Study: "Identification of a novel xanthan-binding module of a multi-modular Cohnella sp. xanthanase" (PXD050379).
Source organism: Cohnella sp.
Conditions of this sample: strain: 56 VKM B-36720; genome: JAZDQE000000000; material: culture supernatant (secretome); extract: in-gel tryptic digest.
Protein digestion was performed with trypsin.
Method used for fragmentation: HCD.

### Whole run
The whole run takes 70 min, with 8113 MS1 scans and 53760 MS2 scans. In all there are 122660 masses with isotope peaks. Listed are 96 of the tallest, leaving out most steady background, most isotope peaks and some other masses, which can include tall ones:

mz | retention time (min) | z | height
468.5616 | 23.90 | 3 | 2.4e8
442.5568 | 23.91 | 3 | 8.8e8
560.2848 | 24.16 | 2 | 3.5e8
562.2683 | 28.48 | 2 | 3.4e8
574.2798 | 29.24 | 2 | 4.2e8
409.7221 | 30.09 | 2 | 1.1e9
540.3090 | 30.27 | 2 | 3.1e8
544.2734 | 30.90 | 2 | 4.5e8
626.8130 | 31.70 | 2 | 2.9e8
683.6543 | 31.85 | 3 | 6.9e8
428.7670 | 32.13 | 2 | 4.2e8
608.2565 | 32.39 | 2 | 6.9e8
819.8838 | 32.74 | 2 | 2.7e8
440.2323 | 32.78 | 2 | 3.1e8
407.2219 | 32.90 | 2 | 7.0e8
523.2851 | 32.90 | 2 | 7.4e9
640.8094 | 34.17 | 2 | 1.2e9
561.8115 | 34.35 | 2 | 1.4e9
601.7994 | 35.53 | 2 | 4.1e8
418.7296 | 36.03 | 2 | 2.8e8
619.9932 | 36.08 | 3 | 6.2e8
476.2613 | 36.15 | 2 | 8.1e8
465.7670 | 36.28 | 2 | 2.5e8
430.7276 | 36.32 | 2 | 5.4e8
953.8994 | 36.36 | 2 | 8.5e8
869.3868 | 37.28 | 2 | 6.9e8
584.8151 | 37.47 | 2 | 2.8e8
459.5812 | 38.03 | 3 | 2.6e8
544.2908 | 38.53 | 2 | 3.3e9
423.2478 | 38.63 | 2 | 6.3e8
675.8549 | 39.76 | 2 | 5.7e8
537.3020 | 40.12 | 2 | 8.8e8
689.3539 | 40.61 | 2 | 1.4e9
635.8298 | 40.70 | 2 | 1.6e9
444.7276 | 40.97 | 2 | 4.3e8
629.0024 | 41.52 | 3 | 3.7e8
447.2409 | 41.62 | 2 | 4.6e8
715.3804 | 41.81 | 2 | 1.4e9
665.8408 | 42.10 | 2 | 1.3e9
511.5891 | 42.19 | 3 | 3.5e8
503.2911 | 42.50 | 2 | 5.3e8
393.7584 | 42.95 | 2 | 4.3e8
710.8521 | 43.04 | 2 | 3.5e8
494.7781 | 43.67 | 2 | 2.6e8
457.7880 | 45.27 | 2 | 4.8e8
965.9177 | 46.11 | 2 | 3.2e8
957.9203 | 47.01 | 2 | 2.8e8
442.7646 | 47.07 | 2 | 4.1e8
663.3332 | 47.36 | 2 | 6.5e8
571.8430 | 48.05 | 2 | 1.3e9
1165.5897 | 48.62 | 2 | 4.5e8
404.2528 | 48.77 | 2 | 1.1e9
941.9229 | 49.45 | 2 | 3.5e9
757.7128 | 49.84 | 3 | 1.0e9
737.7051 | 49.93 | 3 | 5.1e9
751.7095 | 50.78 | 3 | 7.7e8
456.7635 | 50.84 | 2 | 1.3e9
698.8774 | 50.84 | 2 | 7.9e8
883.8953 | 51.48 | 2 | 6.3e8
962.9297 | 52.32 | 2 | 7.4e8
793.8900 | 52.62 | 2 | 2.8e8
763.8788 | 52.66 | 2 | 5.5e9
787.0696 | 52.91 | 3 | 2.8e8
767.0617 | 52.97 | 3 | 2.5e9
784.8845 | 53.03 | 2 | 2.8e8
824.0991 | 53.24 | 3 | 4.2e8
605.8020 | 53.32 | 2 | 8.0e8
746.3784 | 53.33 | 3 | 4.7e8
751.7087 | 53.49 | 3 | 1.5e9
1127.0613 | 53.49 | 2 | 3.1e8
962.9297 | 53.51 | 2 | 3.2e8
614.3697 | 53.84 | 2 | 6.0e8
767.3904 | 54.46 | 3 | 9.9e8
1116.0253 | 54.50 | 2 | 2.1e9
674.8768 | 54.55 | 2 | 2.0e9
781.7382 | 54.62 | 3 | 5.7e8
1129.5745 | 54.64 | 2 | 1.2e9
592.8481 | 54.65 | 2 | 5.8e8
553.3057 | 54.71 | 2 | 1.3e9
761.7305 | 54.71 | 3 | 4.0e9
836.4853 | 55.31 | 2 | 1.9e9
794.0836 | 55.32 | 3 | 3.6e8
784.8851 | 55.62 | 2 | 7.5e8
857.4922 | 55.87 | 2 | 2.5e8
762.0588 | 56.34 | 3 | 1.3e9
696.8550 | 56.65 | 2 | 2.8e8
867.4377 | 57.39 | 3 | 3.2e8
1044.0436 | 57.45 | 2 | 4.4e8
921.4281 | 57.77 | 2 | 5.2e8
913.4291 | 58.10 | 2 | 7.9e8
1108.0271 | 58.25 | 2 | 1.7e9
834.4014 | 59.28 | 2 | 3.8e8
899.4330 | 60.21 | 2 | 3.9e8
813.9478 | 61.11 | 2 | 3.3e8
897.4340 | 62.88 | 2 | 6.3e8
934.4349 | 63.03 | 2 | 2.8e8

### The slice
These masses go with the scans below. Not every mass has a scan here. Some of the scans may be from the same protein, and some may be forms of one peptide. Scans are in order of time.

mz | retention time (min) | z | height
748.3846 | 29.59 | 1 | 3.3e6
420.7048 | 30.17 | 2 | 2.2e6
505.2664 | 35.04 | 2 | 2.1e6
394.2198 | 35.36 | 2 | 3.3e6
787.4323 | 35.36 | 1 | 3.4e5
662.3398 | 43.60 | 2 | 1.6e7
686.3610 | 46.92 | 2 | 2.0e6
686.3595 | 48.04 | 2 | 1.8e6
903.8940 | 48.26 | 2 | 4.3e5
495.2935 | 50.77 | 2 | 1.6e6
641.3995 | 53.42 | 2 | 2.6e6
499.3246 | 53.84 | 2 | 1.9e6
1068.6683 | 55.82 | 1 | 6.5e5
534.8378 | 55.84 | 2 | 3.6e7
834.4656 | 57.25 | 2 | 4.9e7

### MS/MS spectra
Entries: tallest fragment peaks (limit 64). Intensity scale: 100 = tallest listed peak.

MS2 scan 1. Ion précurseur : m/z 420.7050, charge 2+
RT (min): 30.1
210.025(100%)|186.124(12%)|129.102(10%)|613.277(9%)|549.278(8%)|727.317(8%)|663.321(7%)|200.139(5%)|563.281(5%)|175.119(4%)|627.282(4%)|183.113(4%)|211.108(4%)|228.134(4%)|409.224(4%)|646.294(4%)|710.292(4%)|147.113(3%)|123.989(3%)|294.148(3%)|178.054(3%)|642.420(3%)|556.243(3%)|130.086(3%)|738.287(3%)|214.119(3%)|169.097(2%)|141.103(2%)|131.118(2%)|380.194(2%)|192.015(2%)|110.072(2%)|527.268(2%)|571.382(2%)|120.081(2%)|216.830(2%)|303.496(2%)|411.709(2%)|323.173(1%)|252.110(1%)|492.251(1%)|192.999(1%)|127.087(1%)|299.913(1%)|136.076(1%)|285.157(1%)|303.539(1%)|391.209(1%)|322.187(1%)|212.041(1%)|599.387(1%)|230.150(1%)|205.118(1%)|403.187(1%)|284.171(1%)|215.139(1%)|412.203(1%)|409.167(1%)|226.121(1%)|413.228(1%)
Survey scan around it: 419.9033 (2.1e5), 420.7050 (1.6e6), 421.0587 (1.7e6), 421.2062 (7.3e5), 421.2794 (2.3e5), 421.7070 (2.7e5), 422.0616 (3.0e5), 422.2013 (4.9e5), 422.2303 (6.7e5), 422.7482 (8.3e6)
Possible identities:
#1 LNGM[Oxidation]SFR, probability 0.99
Peak annotations:
mz,ion
120.081,imm(F)
175.119,y(1)
200.139,a(2)
211.108,b(2)-NH3
228.134,b(2)
285.157,b(3)
322.187,y(2)
391.209,y(3)-H2O
409.224,y(3)
549.278,y(5)-CH4SO
613.277,y(5)
663.321,y(6)-CH4SO
710.292,y(6)-NH3
727.317,y(6)

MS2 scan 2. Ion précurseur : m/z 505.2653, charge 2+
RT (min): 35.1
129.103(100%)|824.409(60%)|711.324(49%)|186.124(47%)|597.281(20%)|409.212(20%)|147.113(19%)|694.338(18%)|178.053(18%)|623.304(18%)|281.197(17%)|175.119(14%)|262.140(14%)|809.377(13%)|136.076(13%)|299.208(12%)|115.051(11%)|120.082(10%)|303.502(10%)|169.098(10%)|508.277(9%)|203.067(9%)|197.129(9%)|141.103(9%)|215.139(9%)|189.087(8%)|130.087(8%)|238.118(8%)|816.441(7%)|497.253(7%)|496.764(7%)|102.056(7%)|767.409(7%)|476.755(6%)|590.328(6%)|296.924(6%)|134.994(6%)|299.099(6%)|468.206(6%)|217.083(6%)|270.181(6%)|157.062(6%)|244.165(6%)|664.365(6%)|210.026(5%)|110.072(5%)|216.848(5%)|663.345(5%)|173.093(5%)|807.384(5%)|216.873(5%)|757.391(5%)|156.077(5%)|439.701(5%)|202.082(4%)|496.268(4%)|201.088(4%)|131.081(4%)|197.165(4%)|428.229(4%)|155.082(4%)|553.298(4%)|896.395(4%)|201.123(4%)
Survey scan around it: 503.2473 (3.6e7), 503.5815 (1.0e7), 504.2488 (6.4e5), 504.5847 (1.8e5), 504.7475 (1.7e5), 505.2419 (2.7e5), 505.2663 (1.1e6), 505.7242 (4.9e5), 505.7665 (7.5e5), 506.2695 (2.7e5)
Possible identities:
#1 GKLNGMSFR, probability 0.99
Peak annotations:
mz,ion
120.082,imm(F)
169.098,b(2)-NH3
175.119,y(1)
186.124,b(2)
281.197,b(3)-H2O
299.208,b(3)
476.755,y(8)²⁺
597.281,y(5)
711.324,y(6)
807.384,y(7)-NH3
824.409,y(7)

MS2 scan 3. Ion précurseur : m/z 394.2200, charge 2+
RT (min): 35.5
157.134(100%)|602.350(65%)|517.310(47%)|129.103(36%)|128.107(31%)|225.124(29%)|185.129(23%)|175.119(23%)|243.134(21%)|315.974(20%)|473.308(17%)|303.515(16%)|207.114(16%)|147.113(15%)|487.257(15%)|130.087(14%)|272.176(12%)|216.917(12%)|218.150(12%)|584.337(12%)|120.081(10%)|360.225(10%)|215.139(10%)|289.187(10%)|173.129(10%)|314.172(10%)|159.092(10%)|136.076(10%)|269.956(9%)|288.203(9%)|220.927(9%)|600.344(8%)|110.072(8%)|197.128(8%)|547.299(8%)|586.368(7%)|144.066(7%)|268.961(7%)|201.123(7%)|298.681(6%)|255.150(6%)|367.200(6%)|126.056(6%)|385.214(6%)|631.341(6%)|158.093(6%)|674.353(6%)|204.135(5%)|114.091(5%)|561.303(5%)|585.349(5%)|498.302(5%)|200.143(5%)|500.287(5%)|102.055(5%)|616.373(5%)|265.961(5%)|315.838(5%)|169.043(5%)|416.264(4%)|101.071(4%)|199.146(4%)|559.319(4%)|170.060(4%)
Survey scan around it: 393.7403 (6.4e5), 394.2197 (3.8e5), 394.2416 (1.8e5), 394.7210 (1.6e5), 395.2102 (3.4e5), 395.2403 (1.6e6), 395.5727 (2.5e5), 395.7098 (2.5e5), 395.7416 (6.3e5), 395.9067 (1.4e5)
Possible identities:
#1 LAENAAAK, probability 0.95
Peak annotations:
mz,ion
102.055,imm(E)
129.103,y(1)-H2O
130.087,y(1)-NH3
147.113,y(1)
157.134,a(2)
185.129,b(2)
201.123,y(2)-NH3
218.150,y(2)
289.187,y(3)
314.172,b(3)
360.225,y(4)
385.214,p-H2O²⁺
674.353,y(7)

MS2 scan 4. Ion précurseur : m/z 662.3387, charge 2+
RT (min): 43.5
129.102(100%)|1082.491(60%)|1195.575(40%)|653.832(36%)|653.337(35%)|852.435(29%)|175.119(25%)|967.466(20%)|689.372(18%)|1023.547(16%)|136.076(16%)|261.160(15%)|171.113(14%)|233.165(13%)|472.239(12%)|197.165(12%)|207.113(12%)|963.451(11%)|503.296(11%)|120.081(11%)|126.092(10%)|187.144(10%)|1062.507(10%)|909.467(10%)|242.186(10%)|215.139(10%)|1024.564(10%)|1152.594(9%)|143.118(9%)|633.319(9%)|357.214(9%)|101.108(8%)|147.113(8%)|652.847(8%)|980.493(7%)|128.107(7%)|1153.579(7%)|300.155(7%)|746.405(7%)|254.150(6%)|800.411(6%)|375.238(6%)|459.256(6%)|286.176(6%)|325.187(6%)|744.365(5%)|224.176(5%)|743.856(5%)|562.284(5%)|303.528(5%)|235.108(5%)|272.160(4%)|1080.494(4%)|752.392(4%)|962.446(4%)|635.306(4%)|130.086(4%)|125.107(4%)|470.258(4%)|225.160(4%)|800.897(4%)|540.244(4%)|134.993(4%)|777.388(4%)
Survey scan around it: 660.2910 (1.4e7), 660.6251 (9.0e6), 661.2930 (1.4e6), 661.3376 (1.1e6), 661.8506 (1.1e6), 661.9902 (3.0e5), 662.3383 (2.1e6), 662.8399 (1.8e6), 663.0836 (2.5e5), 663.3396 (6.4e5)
Possible identities:
#1 ELTQYADRTAR, probability 0.45
Peak annotations:
mz,ion
136.076,imm(Y)
175.119,y(1)
215.139,a(2)
472.239,b(4)
635.306,b(5)
653.337,p-H2O²⁺
653.832,p-NH3²⁺
689.372,y(6)
852.435,y(7)
980.493,y(8)

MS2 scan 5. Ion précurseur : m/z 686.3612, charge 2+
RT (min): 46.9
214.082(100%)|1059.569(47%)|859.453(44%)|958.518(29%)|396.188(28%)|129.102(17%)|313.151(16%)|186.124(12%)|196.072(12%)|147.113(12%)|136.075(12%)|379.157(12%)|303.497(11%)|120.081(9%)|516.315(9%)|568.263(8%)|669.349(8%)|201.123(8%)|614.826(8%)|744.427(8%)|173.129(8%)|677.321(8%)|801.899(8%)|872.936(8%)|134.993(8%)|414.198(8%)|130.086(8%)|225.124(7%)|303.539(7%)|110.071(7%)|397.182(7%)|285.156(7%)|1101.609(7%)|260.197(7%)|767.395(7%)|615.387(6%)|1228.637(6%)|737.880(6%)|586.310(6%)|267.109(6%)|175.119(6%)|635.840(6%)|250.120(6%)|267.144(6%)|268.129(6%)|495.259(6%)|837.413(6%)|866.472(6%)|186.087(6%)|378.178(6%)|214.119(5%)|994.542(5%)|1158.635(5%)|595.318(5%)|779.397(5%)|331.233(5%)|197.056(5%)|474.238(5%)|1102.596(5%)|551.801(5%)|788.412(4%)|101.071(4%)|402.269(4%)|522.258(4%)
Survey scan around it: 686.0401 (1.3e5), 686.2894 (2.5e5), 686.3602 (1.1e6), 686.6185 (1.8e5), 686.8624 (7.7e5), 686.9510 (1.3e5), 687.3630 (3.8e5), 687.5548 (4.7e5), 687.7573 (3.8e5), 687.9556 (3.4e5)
Possible identities:
#1 [Acetyl]-GNVTVDEVNAALK, probability 0.80
Peak annotations:
mz,ion
129.102,y(1)-H2O
130.086,y(1)-NH3
147.113,y(1)
173.129,int VT-CO
186.087,a(2)
186.124,int NV-CO
196.072,b(2)-H2O
197.056,b(2)-NH3
201.123,int VT
214.082,b(2)
214.119,int NV
260.197,y(2)
285.156,a(3)
313.151,b(3)
331.233,y(3)
396.188,b(4)-H2O
402.269,y(4)
414.198,b(4)
495.259,b(5)-H2O
516.315,y(5)
615.387,y(6)
744.427,y(7)
859.453,y(8)
958.518,y(9)
1059.569,y(10)
1158.635,y(11)

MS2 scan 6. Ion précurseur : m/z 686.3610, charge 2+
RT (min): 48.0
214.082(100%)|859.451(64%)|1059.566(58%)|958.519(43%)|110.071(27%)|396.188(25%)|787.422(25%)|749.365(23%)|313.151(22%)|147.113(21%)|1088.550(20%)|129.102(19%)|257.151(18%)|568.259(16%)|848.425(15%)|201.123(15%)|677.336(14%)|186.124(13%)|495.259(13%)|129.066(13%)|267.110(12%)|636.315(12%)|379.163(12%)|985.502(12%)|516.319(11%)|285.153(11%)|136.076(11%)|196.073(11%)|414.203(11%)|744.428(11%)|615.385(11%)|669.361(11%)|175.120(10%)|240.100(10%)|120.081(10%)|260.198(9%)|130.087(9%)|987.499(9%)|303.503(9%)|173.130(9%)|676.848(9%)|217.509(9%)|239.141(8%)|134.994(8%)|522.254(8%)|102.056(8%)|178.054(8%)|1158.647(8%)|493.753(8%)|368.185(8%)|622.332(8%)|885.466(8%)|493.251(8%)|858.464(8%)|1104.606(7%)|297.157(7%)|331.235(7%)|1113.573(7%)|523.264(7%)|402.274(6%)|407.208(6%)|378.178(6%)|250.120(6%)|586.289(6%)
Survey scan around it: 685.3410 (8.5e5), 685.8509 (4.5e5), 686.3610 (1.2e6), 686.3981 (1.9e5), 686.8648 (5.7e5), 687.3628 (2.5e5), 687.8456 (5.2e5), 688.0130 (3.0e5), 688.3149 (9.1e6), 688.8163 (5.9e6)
Possible identities:
#1 [Acetyl]-GNVTVDEVNAALK, probability 0.85
Peak annotations:
mz,ion
102.056,imm(E)
129.102,y(1)-H2O
130.087,y(1)-NH3
147.113,y(1)
173.130,int VT-CO
196.073,b(2)-H2O
201.123,int VT
214.082,b(2)
260.198,y(2)
285.153,a(3)
313.151,b(3)
331.235,y(3)
396.188,b(4)-H2O
402.274,y(4)
414.203,b(4)
495.259,b(5)-H2O
516.319,y(5)
615.385,y(6)
744.428,y(7)
859.451,y(8)
958.519,y(9)
1059.566,y(10)
1158.647,y(11)

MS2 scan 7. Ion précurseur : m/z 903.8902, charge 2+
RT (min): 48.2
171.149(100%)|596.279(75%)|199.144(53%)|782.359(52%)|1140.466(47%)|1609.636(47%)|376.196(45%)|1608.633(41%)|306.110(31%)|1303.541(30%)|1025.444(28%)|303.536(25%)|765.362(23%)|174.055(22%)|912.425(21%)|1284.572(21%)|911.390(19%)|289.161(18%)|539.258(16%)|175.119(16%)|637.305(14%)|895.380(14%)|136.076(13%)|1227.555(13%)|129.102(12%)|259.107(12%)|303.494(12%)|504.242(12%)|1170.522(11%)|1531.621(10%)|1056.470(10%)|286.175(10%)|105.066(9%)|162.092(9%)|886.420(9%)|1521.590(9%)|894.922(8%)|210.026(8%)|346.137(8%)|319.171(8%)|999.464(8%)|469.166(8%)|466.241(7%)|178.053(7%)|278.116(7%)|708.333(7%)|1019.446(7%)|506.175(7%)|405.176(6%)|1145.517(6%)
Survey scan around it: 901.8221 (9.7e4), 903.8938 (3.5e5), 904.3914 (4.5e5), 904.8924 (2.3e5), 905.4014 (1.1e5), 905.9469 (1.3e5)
Possible identities:
#1 VVSW[Dioxidation]YDNEWGYSNR, probability 0.90
Peak annotations:
mz,ion
136.076,imm(Y)
171.149,a(2)
175.119,y(1)
199.144,b(2)
278.116,int SW[Dioxidation]-CO
286.175,b(3)
289.161,y(2)
306.110,int SW[Dioxidation]
376.196,y(3)
405.176,int VSW[Dioxidation]
504.242,b(4)
539.258,y(4)
596.279,y(5)
782.359,y(6)
895.380,p-NH3²⁺
911.390,y(7)
1025.444,y(8)
1140.466,y(9)
1303.541,y(10)
1521.590,y(11)
1608.633,y(12)
1609.636,y(12)+i

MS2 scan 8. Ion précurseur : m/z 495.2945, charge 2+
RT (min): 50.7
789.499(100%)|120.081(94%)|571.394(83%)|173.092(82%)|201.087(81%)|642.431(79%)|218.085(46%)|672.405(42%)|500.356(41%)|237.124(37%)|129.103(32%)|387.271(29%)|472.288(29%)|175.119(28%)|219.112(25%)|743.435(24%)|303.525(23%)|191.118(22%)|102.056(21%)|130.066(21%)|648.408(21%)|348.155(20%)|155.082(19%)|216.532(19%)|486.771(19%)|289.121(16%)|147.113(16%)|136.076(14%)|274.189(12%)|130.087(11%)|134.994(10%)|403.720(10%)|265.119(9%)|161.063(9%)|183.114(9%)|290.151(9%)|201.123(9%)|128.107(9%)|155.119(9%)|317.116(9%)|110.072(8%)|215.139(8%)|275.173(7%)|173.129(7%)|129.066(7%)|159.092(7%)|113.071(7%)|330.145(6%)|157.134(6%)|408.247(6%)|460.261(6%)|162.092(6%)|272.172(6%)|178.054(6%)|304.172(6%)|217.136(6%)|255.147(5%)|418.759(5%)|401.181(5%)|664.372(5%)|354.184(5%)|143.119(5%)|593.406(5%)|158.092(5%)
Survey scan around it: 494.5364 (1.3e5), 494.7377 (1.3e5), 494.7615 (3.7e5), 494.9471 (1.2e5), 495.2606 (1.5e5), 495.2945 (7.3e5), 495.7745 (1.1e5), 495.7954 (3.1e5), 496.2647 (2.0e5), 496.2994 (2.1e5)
Possible identities:
#1 AEFAAILVR, probability 0.35
#2 AEFAAIIVR, probability 0.30
#3 AEFAALLVR, probability 0.30
The sequence fits with Ile and with Leu.
Peak annotations (top candidate):
mz,ion
102.056,imm(E)
120.081,imm(F)
158.092,y(1)-NH3
173.092,a(2)
175.119,y(1)
191.118,int FA-CO
201.087,b(2)
219.112,int FA
274.189,y(2)
290.151,int FAA
330.145,b(3)-H2O
348.155,b(3)
387.271,y(3)
401.181,b(4)-H2O
500.356,y(4)
571.394,y(5)
642.431,y(6)
789.499,y(7)

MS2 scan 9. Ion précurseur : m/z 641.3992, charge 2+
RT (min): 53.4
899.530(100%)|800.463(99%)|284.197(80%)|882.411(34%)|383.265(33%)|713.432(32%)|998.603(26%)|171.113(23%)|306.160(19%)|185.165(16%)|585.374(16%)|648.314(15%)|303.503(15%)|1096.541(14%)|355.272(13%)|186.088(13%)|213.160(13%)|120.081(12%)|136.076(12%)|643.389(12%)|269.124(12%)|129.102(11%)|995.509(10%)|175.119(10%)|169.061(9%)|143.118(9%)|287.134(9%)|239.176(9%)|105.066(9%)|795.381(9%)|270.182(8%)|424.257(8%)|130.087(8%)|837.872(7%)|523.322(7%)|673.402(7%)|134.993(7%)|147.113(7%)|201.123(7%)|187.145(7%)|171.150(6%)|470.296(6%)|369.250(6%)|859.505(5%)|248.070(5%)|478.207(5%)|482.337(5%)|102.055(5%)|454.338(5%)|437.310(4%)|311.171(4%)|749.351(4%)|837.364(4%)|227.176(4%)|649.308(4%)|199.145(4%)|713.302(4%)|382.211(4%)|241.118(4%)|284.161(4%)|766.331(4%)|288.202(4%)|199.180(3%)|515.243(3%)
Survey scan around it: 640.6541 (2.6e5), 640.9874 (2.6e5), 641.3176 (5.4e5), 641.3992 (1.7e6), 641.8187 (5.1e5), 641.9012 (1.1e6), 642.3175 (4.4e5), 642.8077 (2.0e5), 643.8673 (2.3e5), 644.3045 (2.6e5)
Possible identities:
#1 GLLVVSAGPTVIR, probability 0.99
Peak annotations:
mz,ion
143.118,a(2)
171.113,b(2)
171.150,int VV-CO
175.119,y(1)
185.165,int LV-CO
199.145,int VV
199.180,int LL-CO
201.123,int TV
213.160,int LV
227.176,int LL
284.197,b(3)
288.202,y(2)
355.272,a(4)
383.265,b(4)
454.338,a(5)
482.337,b(5)
585.374,y(5)
713.432,y(7)
800.463,y(8)
899.530,y(9)
998.603,y(10)

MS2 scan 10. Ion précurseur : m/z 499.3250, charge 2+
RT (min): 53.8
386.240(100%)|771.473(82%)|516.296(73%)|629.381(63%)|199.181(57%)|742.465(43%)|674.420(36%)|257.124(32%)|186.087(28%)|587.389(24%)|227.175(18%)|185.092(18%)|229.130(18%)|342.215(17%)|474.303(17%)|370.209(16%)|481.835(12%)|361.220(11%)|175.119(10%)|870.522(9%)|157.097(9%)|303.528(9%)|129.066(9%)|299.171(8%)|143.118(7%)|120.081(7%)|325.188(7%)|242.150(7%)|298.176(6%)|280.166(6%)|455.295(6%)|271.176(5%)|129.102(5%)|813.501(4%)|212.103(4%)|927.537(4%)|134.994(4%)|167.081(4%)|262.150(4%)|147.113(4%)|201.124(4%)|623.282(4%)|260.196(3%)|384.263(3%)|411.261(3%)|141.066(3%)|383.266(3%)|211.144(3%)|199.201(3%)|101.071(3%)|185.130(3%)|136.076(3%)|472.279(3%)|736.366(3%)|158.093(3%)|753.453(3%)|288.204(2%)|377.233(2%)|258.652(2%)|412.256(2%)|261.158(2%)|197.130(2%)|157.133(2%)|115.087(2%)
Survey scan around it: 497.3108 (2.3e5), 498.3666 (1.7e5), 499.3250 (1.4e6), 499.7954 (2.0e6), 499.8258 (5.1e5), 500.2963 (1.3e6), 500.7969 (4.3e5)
Possible identities:
#1 LLPSLLVSR, probability 0.99
Peak annotations:
mz,ion
157.097,int PS-CO
158.093,y(1)-NH3
167.081,int PS-H2O
175.119,y(1)
185.092,int PS
199.181,a(2)
201.124,int SL
211.144,int LP
227.175,b(2)
262.150,y(2)
280.166,int LPS-H2O
298.176,int LPS
361.220,y(3)
377.233,y(7)-H2O²⁺
383.266,a(4)
386.240,y(7)²⁺
411.261,b(4)
474.303,y(4)
587.389,y(5)
674.420,y(6)
771.473,y(7)

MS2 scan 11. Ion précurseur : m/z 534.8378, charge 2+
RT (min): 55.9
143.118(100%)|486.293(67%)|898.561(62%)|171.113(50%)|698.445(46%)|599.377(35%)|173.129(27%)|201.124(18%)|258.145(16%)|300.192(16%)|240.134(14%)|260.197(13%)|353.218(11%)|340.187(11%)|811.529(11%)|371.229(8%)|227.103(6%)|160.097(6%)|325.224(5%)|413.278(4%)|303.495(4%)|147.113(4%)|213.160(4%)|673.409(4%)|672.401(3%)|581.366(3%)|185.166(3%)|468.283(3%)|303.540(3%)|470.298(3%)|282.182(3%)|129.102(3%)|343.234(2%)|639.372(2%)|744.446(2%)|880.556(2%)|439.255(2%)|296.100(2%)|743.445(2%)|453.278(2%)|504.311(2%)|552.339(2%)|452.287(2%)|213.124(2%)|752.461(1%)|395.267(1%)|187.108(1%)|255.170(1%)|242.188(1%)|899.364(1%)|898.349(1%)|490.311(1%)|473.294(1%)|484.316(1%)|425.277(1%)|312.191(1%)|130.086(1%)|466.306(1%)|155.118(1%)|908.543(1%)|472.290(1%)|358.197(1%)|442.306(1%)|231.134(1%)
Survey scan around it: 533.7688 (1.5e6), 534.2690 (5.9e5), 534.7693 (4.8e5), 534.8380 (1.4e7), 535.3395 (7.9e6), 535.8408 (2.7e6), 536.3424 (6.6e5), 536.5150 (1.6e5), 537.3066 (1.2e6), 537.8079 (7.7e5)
Possible identities:
#1 AVSLVLPELK, probability 0.99
Peak annotations:
mz,ion
129.102,y(1)-H2O
130.086,y(1)-NH3
143.118,a(2)
147.113,y(1)
171.113,b(2)
173.129,int SL-CO
185.166,int LV-CO
187.108,int VS
201.124,int SL
213.160,int LV
227.103,int PE
240.134,b(3)-H2O
242.188,y(2)-H2O
258.145,b(3)
260.197,y(2)
300.192,y(5)²⁺
340.187,int LPE
343.234,a(4)
353.218,b(4)-H2O
371.229,b(4)
413.278,int SLVL
439.255,int VLPE
442.306,a(5)
452.287,b(5)-H2O
468.283,y(4)-H2O
470.298,b(5)
486.293,y(4)
490.311,y(9)-H2O²⁺
581.366,y(5)-H2O
599.377,y(5)
698.445,y(6)
811.529,y(7)
880.556,y(8)-H2O
898.561,y(8)

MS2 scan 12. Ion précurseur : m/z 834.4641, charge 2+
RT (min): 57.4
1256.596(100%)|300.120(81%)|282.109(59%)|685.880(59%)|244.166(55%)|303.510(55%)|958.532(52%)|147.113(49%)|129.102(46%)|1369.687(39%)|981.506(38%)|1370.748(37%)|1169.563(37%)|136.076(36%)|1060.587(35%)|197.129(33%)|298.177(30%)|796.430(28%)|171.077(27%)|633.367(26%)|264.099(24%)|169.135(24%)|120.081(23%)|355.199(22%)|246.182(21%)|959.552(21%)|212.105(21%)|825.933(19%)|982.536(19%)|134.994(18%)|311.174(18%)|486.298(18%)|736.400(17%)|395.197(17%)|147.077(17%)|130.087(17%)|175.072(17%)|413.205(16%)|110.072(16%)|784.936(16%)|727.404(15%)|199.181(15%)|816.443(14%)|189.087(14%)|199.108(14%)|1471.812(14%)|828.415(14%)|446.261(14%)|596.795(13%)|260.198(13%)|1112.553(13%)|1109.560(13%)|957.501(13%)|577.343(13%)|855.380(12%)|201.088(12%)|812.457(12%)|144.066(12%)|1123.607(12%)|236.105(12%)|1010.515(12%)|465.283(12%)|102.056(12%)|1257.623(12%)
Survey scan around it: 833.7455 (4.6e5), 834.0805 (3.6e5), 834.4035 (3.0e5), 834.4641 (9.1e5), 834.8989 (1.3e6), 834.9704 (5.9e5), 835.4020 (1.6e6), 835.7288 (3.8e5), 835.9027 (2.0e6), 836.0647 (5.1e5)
Possible identities:
#1 VPTPNVSVTDLVAEVK, probability 0.99
Peak annotations:
mz,ion
102.056,imm(E)
129.102,y(1)-H2O
130.087,y(1)-NH3
147.113,y(1)
169.135,a(2)
197.129,b(2)
246.182,y(2)
298.177,b(3)
311.174,int PNV
446.261,y(4)
685.880,y(13)²⁺
727.404,y(14)-H2O²⁺
736.400,y(14)²⁺
784.936,y(15)²⁺
1010.515,b(10)
1060.587,y(10)
1123.607,b(11)
1370.748,y(13)
1471.812,y(14)

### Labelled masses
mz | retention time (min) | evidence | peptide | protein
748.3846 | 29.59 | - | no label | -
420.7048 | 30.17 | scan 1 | LNGM[Oxidation]SFR | gap
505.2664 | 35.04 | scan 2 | GKLNGMSFR | gap
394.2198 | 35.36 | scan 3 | LAENAAAK | NHL repeat-containing protein (A0A3D9JME7)
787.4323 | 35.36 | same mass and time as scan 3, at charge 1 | LAENAAAK | NHL repeat-containing protein (A0A3D9JME7)
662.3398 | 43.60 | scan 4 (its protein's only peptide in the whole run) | ELTQYADRTAR (only a guess) | F5/8 type C domain-containing protein (A0A3D9JQJ7), if the peptide is right (rests on one peptide)
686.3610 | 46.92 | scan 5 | [Acetyl]-GNVTVDEVNAALK (uncertain) | gap, if the peptide is right
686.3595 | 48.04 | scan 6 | [Acetyl]-GNVTVDEVNAALK | gap
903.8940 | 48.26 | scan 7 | VVSW[Dioxidation]YDNEWGYSNR | gap
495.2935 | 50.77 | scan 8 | AEFAAILVR (I or L uncertain) | NHL repeat-containing protein (A0A3D9JME7)
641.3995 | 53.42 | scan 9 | GLLVVSAGPTVIR | argD
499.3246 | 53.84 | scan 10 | LLPSLLVSR | argD
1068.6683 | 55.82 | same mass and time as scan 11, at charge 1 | AVSLVLPELK | gap
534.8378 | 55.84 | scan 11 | AVSLVLPELK | gap
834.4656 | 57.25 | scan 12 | VPTPNVSVTDLVAEVK | gap

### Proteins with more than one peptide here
- Scans 1, 2, 6, 7, 11 and 12: 6 peptides of Glyceraldehyde-3-phosphate dehydrogenase (gap, A0ABT6TRD7, Cohnella hashimotonis). These scans cover residues 215-262 and 309-322 of its 335 residues. Scan 5 may belong here too.
- Scans 3 and 8: 2 peptides of NHL repeat-containing protein (DFP98_11675, A0A3D9JME7, Cohnella phaseoli). These scans cover residues 1590-1597 and 1729-1737 of its 1879 residues.
- Scans 9 and 10: 2 peptides of Acetylornithine aminotransferase (argD, A0ABT6TVM3, Cohnella hashimotonis). These scans cover residues 348-369 of its 393 residues.